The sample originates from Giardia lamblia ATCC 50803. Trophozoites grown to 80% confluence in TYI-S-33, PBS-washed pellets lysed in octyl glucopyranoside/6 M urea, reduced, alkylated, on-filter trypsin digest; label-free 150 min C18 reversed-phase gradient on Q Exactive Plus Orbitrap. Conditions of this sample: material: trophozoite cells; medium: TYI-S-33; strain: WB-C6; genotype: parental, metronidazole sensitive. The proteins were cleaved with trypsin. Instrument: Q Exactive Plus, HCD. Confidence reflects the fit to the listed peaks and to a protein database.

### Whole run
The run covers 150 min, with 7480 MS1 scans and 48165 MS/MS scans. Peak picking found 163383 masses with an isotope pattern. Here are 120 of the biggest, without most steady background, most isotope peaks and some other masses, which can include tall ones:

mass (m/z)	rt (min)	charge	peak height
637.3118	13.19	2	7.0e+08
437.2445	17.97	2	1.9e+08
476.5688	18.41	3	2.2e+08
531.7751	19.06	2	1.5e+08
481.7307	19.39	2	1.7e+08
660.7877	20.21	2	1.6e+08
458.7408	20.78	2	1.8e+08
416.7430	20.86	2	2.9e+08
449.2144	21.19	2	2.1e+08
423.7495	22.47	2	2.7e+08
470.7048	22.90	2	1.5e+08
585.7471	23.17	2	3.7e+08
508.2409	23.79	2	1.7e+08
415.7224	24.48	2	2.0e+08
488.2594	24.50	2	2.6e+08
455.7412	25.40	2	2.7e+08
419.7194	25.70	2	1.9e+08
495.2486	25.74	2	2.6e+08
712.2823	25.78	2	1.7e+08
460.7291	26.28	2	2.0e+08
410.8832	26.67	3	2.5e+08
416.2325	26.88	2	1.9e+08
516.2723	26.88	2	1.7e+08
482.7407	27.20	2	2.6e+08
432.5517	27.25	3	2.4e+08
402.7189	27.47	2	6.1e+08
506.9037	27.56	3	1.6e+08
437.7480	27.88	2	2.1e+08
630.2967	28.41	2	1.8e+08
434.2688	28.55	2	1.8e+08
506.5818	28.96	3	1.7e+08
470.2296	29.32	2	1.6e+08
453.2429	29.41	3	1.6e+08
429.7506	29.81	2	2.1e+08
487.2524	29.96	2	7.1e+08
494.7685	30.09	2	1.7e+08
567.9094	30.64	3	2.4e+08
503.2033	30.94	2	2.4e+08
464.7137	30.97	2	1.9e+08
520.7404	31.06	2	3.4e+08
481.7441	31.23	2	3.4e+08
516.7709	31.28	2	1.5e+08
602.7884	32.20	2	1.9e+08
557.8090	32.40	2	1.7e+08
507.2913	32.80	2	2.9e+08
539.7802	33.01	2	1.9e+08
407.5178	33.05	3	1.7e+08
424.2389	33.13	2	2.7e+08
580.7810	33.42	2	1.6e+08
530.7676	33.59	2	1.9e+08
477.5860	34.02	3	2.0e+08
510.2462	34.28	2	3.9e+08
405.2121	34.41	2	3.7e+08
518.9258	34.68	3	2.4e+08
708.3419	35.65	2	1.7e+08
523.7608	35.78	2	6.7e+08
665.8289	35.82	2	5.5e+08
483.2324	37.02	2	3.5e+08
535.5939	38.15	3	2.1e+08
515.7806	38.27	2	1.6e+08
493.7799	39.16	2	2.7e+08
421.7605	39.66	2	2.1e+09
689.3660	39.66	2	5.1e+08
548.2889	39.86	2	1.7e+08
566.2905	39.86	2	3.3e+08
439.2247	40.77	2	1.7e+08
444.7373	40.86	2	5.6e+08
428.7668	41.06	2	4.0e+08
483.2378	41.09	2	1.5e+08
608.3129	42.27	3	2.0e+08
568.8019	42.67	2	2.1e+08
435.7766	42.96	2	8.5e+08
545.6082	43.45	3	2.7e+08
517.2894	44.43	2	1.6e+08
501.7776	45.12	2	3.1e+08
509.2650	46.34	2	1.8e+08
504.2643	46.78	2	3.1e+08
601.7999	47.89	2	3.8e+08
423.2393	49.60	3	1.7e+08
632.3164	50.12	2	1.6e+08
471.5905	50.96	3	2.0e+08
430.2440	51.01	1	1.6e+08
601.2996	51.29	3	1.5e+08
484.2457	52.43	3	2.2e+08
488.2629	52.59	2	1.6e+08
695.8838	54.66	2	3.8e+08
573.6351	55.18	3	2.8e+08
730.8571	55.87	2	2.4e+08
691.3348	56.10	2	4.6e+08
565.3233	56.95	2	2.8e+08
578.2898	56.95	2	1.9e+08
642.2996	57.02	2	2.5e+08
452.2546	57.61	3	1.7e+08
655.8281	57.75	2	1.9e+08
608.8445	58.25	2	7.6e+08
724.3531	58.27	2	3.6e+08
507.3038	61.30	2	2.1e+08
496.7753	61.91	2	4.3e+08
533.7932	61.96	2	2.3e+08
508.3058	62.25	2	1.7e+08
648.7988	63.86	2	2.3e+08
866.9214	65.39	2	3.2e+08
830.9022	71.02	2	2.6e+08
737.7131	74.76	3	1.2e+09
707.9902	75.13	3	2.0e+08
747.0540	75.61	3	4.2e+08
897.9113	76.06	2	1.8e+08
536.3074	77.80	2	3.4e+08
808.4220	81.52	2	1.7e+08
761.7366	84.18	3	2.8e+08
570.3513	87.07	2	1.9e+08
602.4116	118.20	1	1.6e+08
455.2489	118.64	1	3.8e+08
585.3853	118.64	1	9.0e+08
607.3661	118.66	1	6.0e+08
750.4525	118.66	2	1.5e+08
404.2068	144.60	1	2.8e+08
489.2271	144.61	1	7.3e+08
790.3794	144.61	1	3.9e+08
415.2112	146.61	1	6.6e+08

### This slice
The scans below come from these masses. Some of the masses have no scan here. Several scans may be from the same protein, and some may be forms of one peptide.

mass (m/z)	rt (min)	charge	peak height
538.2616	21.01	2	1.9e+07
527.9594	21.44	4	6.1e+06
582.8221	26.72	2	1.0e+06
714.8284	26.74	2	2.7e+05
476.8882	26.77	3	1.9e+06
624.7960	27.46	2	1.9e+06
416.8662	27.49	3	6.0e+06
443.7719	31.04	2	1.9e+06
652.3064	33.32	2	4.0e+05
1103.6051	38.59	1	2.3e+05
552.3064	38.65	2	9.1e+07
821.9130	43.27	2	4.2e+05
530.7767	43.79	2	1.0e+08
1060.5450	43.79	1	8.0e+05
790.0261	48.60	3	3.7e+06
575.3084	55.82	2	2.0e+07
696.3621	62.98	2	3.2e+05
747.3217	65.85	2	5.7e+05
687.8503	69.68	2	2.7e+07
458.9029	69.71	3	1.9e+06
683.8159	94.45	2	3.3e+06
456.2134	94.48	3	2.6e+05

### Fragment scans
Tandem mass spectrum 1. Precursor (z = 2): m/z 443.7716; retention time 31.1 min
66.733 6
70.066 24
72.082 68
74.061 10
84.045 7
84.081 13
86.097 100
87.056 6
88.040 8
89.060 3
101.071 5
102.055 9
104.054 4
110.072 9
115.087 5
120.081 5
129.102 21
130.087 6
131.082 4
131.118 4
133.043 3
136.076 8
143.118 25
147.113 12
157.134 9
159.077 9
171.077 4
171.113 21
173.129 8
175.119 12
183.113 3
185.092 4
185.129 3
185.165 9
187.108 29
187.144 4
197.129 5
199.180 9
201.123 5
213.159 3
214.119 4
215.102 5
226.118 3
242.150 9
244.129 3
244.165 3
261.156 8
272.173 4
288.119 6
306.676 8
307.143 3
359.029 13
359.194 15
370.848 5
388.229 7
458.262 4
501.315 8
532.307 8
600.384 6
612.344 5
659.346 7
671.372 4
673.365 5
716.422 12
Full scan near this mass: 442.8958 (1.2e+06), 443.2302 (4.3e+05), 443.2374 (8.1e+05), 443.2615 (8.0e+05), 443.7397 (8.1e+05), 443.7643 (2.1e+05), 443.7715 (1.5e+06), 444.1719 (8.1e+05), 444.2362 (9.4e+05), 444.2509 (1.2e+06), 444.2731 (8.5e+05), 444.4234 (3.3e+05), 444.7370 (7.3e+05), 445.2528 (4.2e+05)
Shortlist:
1. VAAISAINK, probability 0.70
Source protein: NADH oxidase (GL50803_0033769, A0A644EYY1), if the peptide is right
Fragment annotation:
y1	147.113
y2	261.156
y5	532.307
b2	171.113
b3	242.150
y1-18	129.102
y1-17	130.087
y2-17	244.129
a2	143.118
int. SA-28	131.082
int. AI-28	157.134
int. SA	159.077
int. IS-28	173.129
int. IS-18	183.113
int. AI	185.129
int. IS	201.123
V immonium	72.082
K-17 immonium	84.081
L/I immonium	86.097
N immonium	87.056

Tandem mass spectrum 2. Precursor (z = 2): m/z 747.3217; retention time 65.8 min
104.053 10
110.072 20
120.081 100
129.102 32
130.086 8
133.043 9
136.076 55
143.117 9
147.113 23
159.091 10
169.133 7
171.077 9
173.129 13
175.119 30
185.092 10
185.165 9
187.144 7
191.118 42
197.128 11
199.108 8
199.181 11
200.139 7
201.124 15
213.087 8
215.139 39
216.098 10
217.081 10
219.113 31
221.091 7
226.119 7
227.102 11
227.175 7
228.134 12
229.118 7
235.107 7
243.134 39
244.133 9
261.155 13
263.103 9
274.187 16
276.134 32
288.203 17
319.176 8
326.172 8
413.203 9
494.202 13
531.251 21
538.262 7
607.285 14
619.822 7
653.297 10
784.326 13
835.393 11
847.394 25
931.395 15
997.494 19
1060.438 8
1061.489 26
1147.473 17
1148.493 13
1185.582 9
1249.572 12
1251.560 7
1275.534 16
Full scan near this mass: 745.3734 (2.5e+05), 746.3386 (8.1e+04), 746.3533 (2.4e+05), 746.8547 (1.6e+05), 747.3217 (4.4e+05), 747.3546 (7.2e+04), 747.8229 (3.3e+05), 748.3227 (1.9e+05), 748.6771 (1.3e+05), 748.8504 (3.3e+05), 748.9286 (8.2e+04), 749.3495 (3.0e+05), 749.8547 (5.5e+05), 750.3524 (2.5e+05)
Shortlist:
1. FAGASEFMDNYNK, probability 0.99
Source protein: Uncharacterized protein (GL50803_006709, A8BBM1)
Fragment annotation:
y1	147.113
y2	261.155
y4	538.262
y5	653.297
y6	784.326
y7	931.395
y8	1060.438
y9	1147.473
y11	1275.534
b2	219.113
b3	276.134
y1-18	129.102
y1-17	130.086
y2-17	244.133
a2	191.118
int. GAS	216.098
M immonium	104.053
F immonium	120.081
Y immonium	136.076

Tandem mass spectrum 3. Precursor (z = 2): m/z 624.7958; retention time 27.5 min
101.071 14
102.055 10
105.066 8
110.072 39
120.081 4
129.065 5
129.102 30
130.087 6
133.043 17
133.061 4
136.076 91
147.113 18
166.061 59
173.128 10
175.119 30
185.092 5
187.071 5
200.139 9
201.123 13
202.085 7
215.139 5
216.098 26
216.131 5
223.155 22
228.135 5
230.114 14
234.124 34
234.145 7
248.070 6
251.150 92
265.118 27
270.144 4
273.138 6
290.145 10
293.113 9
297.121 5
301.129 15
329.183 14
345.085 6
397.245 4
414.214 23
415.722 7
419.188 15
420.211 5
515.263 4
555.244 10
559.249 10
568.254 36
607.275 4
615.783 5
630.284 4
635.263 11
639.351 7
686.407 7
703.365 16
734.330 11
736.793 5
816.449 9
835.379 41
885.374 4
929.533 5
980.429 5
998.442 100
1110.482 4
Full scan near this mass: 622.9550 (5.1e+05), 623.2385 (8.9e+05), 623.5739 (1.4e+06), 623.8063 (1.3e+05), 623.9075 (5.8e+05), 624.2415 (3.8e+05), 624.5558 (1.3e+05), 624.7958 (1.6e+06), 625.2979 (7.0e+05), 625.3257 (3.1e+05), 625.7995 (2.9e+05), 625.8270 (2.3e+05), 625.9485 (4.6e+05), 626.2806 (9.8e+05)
Shortlist:
1. IHYTVTDEDR, probability 0.99
Source protein: NADH oxidase (GL50803_0033769, A0A644EYY1)
Fragment annotation:
y1	175.119
y2	290.145
y3	419.188
y5	635.263
y6	734.330
y7	835.379
y8	998.442
y9^2+	568.254
b2	251.150
b3	414.214
b4	515.263
y8-18	980.429
y9-18^2+	559.249
a2	223.155
int. TV-28	173.128
int. TV	201.123
int. YT	265.118
int. HY	301.129
E immonium	102.055
H immonium	110.072
Y immonium	136.076

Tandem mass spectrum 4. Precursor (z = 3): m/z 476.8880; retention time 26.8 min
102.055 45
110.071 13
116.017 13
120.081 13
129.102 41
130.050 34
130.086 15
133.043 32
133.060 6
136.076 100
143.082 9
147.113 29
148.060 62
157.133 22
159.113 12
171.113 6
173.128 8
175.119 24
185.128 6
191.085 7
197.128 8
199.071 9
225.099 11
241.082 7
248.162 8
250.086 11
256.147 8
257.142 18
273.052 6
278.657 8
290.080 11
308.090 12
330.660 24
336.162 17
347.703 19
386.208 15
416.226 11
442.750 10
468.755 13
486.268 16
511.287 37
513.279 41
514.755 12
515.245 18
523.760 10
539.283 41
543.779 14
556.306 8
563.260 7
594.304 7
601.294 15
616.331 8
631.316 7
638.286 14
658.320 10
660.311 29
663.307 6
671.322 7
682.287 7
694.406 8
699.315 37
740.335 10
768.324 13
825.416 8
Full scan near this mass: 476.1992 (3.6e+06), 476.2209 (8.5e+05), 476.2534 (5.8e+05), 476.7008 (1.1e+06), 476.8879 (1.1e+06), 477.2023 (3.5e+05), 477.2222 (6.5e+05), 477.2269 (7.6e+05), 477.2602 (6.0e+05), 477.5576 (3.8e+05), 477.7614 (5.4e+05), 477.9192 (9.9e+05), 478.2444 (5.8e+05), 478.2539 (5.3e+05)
Shortlist:
1. SHIDQGYDPSGPR, probability 0.99
Source protein: Uncharacterized protein (GL50803_006709, A8BBM1)
Fragment annotation:
y1	175.119
y4	416.226
y5	513.279
y5^2+	257.142
b2	225.099
b6	638.286
b5-18	563.260
H immonium	110.071
Y immonium	136.076

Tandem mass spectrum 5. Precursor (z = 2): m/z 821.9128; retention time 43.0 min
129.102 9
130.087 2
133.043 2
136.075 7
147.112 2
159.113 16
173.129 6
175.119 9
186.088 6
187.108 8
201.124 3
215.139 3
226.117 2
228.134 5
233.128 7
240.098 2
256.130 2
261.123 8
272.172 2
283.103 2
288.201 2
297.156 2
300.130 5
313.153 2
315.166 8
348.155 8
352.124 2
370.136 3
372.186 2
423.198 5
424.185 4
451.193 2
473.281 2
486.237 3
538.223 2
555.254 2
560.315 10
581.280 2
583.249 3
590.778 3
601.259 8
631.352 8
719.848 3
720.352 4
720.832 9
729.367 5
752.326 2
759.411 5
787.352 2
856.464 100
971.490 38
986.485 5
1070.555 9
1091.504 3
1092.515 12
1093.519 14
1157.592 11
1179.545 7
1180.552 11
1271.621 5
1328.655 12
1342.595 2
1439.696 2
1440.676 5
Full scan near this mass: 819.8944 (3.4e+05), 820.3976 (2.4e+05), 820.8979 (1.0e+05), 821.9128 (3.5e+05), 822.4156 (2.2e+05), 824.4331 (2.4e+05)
Shortlist:
1. SVQGNSVDPGAASANLR, probability 0.99
Source protein: Uncharacterized protein (GL50803_006709, A8BBM1)
Fragment annotation:
y1	175.119
y2	288.201
y4	473.281
y5	560.315
y6	631.352
y8	759.411
y9	856.464
y10	971.490
y11	1070.555
y12	1157.592
y13	1271.621
y14	1328.655
b2	187.108
b3	315.166
b4	372.186
b5	486.237
b8	787.352
y15-17	1439.696
y15-18^2+	719.848
y15-17^2+	720.352
b3-18	297.156
b6-18	555.254
a2	159.113
int. QG	186.088
int. PGA	226.117
int. VQ	228.134
int. QGN	300.130

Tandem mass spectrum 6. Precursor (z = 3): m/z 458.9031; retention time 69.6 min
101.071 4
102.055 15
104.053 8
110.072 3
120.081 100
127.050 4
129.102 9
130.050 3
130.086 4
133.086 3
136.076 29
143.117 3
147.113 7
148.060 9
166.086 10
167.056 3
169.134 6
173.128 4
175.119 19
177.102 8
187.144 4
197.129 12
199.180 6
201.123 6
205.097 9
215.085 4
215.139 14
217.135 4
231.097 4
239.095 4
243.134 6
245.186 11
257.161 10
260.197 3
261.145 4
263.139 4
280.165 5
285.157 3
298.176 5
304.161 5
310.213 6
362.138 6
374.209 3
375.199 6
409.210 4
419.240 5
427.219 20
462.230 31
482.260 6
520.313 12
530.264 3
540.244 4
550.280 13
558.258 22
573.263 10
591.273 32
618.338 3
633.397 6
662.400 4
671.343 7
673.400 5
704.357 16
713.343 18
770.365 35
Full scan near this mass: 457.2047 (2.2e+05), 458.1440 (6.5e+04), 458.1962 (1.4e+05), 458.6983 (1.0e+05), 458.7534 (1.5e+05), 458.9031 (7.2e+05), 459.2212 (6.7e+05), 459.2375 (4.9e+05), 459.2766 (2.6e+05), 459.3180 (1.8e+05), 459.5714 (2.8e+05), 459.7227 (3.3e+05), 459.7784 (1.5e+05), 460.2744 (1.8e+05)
Shortlist:
1. PVTEMILESAER, probability 0.99
Source protein: NADH oxidase (GL50803_0033769, A0A644EYY1)
Fragment annotation:
y1	175.119
y2	304.161
y3	375.199
y4	462.230
y5	591.273
y6	704.357
b2	197.129
b3	298.176
b4	427.219
b5	558.258
b6	671.343
y5-18	573.263
y9-18^2+	530.264
b3-18	280.165
b4-18	409.210
b5-18	540.244
a2	169.134
int. TEM	362.138
E immonium	102.055
M immonium	104.053

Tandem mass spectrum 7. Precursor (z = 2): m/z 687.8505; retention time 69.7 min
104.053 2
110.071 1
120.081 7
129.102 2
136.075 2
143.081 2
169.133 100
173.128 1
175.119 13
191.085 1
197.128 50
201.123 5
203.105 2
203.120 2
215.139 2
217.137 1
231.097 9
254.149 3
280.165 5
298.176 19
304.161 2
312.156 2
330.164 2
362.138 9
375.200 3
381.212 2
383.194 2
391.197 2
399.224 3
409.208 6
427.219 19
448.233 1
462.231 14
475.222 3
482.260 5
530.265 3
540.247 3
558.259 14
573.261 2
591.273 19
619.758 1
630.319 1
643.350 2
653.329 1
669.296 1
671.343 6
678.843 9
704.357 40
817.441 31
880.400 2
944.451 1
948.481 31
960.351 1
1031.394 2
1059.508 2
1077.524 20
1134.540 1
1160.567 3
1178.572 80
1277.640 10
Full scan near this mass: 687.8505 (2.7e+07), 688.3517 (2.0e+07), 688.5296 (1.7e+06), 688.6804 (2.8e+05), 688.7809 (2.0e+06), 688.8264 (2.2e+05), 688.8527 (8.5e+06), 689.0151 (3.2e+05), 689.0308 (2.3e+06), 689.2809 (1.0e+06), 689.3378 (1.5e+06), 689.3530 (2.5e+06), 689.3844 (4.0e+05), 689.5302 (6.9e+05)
The same neutral mass as scan 6, at another charge and at about the same time. The peaks in common include scan 6's b5, b6, y1, y2, y3, y4, y5 and y6.
Shortlist:
1. PVTEMILESAER, probability 0.99
Source protein: NADH oxidase (GL50803_0033769, A0A644EYY1)
Fragment annotation:
y1	175.119
y2	304.161
y3	375.200
y4	462.231
y5	591.273
y6	704.357
y7	817.441
y8	948.481
y9	1077.524
y10	1178.572
y11	1277.640
b2	197.128
b3	298.176
b4	427.219
b5	558.259
b6	671.343
y5-18	573.261
y9-18	1059.508
y9-18^2+	530.265
y10-18	1160.567
y11-18^2+	630.319
b3-18	280.165
b4-18	409.208
b5-18	540.247
b6-18	653.329
a2	169.133
a4	399.224
a6	643.350
precursor-18^2+	678.843
int. VT-28	173.128
int. VT	201.123
int. TE	231.097
int. VTE-18	312.156
int. VTE	330.164
int. TEM	362.138
int. TEMI	475.222
M immonium	104.053

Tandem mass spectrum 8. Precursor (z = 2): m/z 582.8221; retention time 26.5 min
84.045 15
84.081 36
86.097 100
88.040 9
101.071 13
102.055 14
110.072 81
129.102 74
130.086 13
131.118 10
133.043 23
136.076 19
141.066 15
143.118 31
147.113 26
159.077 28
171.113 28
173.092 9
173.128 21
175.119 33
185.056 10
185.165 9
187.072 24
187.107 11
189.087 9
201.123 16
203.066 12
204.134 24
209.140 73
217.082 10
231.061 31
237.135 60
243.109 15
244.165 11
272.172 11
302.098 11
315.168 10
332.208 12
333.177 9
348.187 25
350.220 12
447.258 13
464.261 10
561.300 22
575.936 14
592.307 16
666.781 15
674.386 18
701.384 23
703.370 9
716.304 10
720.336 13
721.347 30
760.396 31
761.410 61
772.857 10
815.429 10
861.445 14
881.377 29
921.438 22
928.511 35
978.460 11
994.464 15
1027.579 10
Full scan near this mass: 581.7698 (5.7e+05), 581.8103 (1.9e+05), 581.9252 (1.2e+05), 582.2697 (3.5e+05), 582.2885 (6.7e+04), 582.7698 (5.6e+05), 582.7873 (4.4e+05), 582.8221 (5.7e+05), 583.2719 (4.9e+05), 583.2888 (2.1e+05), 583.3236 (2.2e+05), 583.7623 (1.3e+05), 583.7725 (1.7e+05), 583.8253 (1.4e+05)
Shortlist:
1. HVLNPATVEGK, probability 0.99
Source protein: Uncharacterized protein (GL50803_006709, A8BBM1)
Fragment annotation:
y1	147.113
y2	204.134
y3	333.177
y7	701.384
y8	815.429
y9	928.511
y10	1027.579
b2	237.135
b3	350.220
b4	464.261
y1-18	129.102
y1-17	130.086
y2-17	187.107
y3-18	315.168
b3-18	332.208
a2	209.140
E-18 immonium	84.045
K-17 immonium	84.081
L/I immonium	86.097
E immonium	102.055
H immonium	110.072
Probable co-eluting peptide: DDATGSEQALR, charge 2, m/z 581.77; its peaks: y1 175.119, b2 231.061, b3 302.098, y6 703.370, y7 760.396, y8 861.445

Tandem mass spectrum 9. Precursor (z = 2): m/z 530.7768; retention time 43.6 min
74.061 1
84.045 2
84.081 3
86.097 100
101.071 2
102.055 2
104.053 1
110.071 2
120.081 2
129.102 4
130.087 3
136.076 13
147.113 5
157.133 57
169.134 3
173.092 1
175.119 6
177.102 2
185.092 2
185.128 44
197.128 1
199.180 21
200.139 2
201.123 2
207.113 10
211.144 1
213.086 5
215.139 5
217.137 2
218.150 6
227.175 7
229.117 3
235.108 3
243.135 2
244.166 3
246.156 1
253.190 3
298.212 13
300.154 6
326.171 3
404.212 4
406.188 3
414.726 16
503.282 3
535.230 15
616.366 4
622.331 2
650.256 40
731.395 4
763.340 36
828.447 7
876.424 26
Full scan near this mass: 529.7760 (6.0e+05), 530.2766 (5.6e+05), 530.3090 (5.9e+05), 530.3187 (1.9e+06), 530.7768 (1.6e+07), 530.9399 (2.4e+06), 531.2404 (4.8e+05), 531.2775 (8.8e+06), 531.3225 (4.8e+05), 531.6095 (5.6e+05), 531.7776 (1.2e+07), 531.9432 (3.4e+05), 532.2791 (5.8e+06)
Shortlist:
1. AIIIDEC(cam)AR, probability 0.99
Source protein: NADH oxidase (GL50803_0033769, A0A644EYY1)
Fragment annotation:
y1	175.119
y2	246.156
y3	406.188
y4	535.230
y5	650.256
y6	763.340
y7	876.424
b2	185.128
b3	298.212
a2	157.133
int. II-28	199.180
int. ID-28	201.123
int. II	227.175
int. ID	229.117
E-18 immonium	84.045
L/I immonium	86.097
E immonium	102.055

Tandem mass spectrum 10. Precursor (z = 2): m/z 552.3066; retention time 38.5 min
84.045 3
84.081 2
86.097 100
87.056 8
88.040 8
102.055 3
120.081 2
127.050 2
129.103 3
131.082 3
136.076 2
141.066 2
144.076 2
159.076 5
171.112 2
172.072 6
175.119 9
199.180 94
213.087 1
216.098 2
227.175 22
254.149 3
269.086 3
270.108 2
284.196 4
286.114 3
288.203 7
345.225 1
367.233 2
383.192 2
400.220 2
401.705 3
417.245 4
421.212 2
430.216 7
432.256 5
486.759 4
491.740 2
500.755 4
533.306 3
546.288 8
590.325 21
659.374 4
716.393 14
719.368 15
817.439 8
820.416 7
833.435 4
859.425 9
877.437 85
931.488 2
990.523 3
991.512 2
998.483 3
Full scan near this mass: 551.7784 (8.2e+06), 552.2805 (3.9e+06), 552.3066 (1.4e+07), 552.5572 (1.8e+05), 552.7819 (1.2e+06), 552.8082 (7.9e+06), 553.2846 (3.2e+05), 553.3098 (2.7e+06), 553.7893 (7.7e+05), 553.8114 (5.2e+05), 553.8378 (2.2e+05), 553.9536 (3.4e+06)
Shortlist:
1. LIGTEGTSGIR, probability 0.99
Source protein: NADH oxidase (GL50803_0033769, A0A644EYY1)
Fragment annotation:
y1	175.119
y2	288.203
y3	345.225
y4	432.256
y5	533.306
y6	590.325
y7	719.368
y8	820.416
y9	877.437
y10	990.523
b2	227.175
b3	284.196
y8-18^2+	401.705
y9-18	859.425
y9-18^2+	430.216
y10-18^2+	486.759
b4-18	367.233
a2	199.180
int. GT-28	131.082
int. GT-18	141.066
int. GT	159.076
int. IG	171.112
E-18 immonium	84.045
L/I immonium	86.097
E immonium	102.055
Probable co-eluting peptide: NGNTGLEELR, charge 2, m/z 551.78; its peaks: b2 172.072, b3 286.114, y3 417.245, y4 546.288, y5 659.374, y6 716.393, y7 817.439, y8 931.488

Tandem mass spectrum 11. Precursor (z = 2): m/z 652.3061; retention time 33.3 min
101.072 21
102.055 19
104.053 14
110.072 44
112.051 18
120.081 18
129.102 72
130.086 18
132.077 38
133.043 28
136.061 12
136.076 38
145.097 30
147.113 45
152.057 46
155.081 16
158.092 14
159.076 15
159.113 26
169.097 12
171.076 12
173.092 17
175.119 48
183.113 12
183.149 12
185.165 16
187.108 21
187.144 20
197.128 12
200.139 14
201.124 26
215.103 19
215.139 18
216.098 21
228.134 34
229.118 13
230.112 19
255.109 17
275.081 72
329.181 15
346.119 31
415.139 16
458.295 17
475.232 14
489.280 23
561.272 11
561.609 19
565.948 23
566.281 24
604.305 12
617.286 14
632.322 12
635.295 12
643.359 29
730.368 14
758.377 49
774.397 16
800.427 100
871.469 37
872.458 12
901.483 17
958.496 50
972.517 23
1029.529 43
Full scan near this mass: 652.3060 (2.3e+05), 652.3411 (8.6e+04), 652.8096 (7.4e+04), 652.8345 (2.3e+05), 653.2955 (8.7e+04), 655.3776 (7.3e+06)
Shortlist:
1. NC(cam)ASAPVDGSGLR, probability 0.99
Source protein: Uncharacterized protein (GL50803_006709, A8BBM1)
Fragment annotation:
y1	175.119
y5	489.280
y6	604.305
y8	800.427
y9	871.469
y10	958.496
y11	1029.529
b2	275.081
b3	346.119
y1-17	158.092
b4-18	415.139
int. ASA	230.112
C(cam) immonium	133.043

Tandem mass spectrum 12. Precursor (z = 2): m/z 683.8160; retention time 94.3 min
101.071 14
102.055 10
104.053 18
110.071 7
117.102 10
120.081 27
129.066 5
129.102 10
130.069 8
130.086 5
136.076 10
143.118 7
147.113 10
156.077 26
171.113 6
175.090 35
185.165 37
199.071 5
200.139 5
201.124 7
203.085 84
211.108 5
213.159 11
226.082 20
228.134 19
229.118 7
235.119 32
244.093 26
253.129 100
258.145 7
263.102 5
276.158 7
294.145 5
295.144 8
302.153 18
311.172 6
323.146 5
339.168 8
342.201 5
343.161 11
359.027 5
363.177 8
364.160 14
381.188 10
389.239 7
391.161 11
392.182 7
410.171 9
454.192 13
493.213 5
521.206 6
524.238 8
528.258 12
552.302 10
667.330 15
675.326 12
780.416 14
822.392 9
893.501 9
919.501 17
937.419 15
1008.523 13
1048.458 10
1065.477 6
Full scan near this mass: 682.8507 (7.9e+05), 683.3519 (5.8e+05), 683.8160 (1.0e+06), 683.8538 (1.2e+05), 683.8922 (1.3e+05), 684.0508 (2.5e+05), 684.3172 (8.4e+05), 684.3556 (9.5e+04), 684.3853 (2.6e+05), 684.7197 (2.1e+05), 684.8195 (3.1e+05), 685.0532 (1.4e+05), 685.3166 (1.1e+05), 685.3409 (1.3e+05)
Shortlist:
1. MAVQDFFFQPH, probability 0.99
Source protein: NADH oxidase (GL50803_0033769, A0A644EYY1)
Fragment annotation:
y1	156.077
y2	253.129
y3	381.188
y4	528.258
y5	675.326
y6	822.392
y7	937.419
y8	1065.477
b2	203.085
b3	302.153
y2-18	235.119
y3-18	363.177
y3-17	364.160
y8-17	1048.458
y8-18^2+	524.238
a2	175.090
int. AV-28	143.118
int. AV	171.113
int. VQ-28	200.139
int. VQ	228.134
int. QD	244.093
int. DF	263.102
int. FF	295.144
int. VQD	343.161
int. QDF	391.161
int. DFF	410.171
Q immonium	101.071
M immonium	104.053
H immonium	110.071
F immonium	120.081

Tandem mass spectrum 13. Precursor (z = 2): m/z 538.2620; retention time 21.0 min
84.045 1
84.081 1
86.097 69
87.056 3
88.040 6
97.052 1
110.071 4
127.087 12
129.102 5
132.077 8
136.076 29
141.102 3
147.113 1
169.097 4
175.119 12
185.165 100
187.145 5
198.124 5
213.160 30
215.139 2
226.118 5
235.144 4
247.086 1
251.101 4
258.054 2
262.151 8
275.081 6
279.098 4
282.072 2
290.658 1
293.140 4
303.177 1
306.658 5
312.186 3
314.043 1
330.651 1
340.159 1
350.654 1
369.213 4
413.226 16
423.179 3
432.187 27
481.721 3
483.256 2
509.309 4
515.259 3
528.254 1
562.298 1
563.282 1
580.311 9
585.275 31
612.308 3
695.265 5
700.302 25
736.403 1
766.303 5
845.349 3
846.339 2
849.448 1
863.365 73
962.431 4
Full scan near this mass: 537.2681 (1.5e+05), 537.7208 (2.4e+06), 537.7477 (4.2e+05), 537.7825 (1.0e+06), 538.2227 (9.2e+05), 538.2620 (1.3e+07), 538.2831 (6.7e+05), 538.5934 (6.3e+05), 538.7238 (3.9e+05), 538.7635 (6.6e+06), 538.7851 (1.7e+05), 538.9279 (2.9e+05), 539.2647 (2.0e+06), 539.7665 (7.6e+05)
Shortlist:
1. LVYDGDTHR, probability 0.99
Source protein: NADH oxidase (GL50803_0033769, A0A644EYY1)
Fragment annotation:
y1	175.119
y3	413.226
y4	528.254
y5	585.275
y5^2+	293.140
y6	700.302
y6^2+	350.654
y7	863.365
y7^2+	432.187
y8	962.431
y8^2+	481.721
b2	213.160
y7-18	845.349
y7-17	846.339
y7-18^2+	423.179
a2	185.165
int. YD-28	251.101
int. YD	279.098
L/I immonium	86.097
D immonium	88.040
H immonium	110.071
Y immonium	136.076

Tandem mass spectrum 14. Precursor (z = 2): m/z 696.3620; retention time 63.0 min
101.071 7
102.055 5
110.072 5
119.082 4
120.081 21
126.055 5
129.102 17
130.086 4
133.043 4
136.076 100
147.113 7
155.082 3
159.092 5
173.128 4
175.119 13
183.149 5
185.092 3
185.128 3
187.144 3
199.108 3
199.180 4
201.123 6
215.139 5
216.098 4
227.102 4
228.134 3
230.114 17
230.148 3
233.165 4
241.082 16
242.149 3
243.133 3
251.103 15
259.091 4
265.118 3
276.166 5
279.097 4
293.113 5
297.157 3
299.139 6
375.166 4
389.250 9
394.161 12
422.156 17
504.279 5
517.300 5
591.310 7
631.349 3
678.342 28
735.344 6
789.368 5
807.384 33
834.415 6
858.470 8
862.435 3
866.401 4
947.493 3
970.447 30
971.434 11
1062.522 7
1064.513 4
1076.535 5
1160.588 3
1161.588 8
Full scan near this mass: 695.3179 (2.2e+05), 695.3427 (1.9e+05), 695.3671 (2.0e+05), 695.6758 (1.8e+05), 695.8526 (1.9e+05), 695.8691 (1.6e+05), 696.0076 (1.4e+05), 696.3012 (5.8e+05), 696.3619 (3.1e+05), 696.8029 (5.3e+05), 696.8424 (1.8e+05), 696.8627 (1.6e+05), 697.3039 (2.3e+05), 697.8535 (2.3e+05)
Shortlist:
1. ESGFINLNPTTAK, probability 0.65
Source protein: Uncharacterized protein (GL50803_006709, A8BBM1), if the peptide is right
Fragment annotation:
y1	147.113
y5	517.300
y6	631.349
y8	858.470
y1-18	129.102
y1-17	130.086
y2-17	201.123
a1	102.055
F immonium	120.081

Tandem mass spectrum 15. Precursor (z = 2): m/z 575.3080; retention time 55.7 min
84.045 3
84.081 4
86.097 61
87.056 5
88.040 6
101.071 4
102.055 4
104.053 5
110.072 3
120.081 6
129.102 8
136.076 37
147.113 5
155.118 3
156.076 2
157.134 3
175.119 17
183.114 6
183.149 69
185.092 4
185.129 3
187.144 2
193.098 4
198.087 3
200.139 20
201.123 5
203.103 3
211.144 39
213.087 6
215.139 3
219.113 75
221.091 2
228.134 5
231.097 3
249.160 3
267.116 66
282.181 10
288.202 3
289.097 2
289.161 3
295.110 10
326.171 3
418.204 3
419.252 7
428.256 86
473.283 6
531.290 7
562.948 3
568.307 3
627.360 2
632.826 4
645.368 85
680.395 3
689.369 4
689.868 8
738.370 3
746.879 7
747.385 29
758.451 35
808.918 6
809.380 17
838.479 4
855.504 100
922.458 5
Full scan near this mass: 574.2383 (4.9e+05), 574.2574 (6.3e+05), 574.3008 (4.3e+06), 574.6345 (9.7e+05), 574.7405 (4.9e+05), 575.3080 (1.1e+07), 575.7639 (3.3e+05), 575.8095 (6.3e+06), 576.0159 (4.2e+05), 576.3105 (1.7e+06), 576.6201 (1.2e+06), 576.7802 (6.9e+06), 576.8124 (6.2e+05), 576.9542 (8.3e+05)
Shortlist:
1. YMPLATNAIR, probability 0.99
Source protein: NADH oxidase (GL50803_0033769, A0A644EYY1)
Fragment annotation:
y1	175.119
y2	288.202
y4	473.283
y6	645.368
y7	758.451
y8	855.504
y8^2+	428.256
b2	295.110
y6-18	627.360
y8-17	838.479
y8-18^2+	419.252
a2	267.116
int. LA-28	157.134
int. PL-28	183.149
int. LA	185.129
int. PL	211.144
int. PLA	282.181
int. PLATNA	568.307
L/I immonium	86.097
N immonium	87.056
M immonium	104.053
Y immonium	136.076

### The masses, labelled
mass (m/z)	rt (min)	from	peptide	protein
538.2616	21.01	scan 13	LVYDGDTHR	NADH oxidase (A0A644EYY1)
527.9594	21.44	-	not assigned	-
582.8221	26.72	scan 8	HVLNPATVEGK	Uncharacterized protein (A8BBM1)
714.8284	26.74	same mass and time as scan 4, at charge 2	SHIDQGYDPSGPR	Uncharacterized protein (A8BBM1)
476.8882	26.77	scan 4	SHIDQGYDPSGPR	Uncharacterized protein (A8BBM1)
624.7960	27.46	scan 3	IHYTVTDEDR	NADH oxidase (A0A644EYY1)
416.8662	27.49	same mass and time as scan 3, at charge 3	IHYTVTDEDR	NADH oxidase (A0A644EYY1)
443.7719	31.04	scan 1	VAAISAINK (uncertain)	NADH oxidase (A0A644EYY1), if the peptide is right
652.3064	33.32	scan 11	NC(cam)ASAPVDGSGLR	Uncharacterized protein (A8BBM1)
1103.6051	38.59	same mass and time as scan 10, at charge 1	LIGTEGTSGIR	NADH oxidase (A0A644EYY1)
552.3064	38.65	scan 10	LIGTEGTSGIR	NADH oxidase (A0A644EYY1)
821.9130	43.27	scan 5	SVQGNSVDPGAASANLR	Uncharacterized protein (A8BBM1)
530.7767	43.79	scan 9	AIIIDEC(cam)AR	NADH oxidase (A0A644EYY1)
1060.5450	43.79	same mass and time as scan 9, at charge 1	AIIIDEC(cam)AR	NADH oxidase (A0A644EYY1)
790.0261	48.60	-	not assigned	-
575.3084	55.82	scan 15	YMPLATNAIR	NADH oxidase (A0A644EYY1)
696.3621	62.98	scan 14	ESGFINLNPTTAK (uncertain)	Uncharacterized protein (A8BBM1), if the peptide is right
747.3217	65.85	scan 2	FAGASEFMDNYNK	Uncharacterized protein (A8BBM1)
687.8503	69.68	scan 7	PVTEMILESAER	NADH oxidase (A0A644EYY1)
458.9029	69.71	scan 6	PVTEMILESAER	NADH oxidase (A0A644EYY1)
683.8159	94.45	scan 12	MAVQDFFFQPH	NADH oxidase (A0A644EYY1)
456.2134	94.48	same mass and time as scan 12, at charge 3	MAVQDFFFQPH	NADH oxidase (A0A644EYY1)

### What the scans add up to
- Scans 2, 4, 5, 8 and 11: 5 peptides of Uncharacterized protein (GL50803_006709, A8BBM1). These scans cover residues 34-50, 220-232, 305-315, 362-374 and 464-476 of its 518 residues. Scan 14 may belong here too.
- Scans 3, 6, 7, 9, 10, 12, 13 and 15: 7 peptides of NADH oxidase (GL50803_0033769, A0A644EYY1). These scans cover residues 247-258, 271-279, 294-313, 330-340, 388-396 and 428-438 of its 458 residues. Scan 1 may belong here too.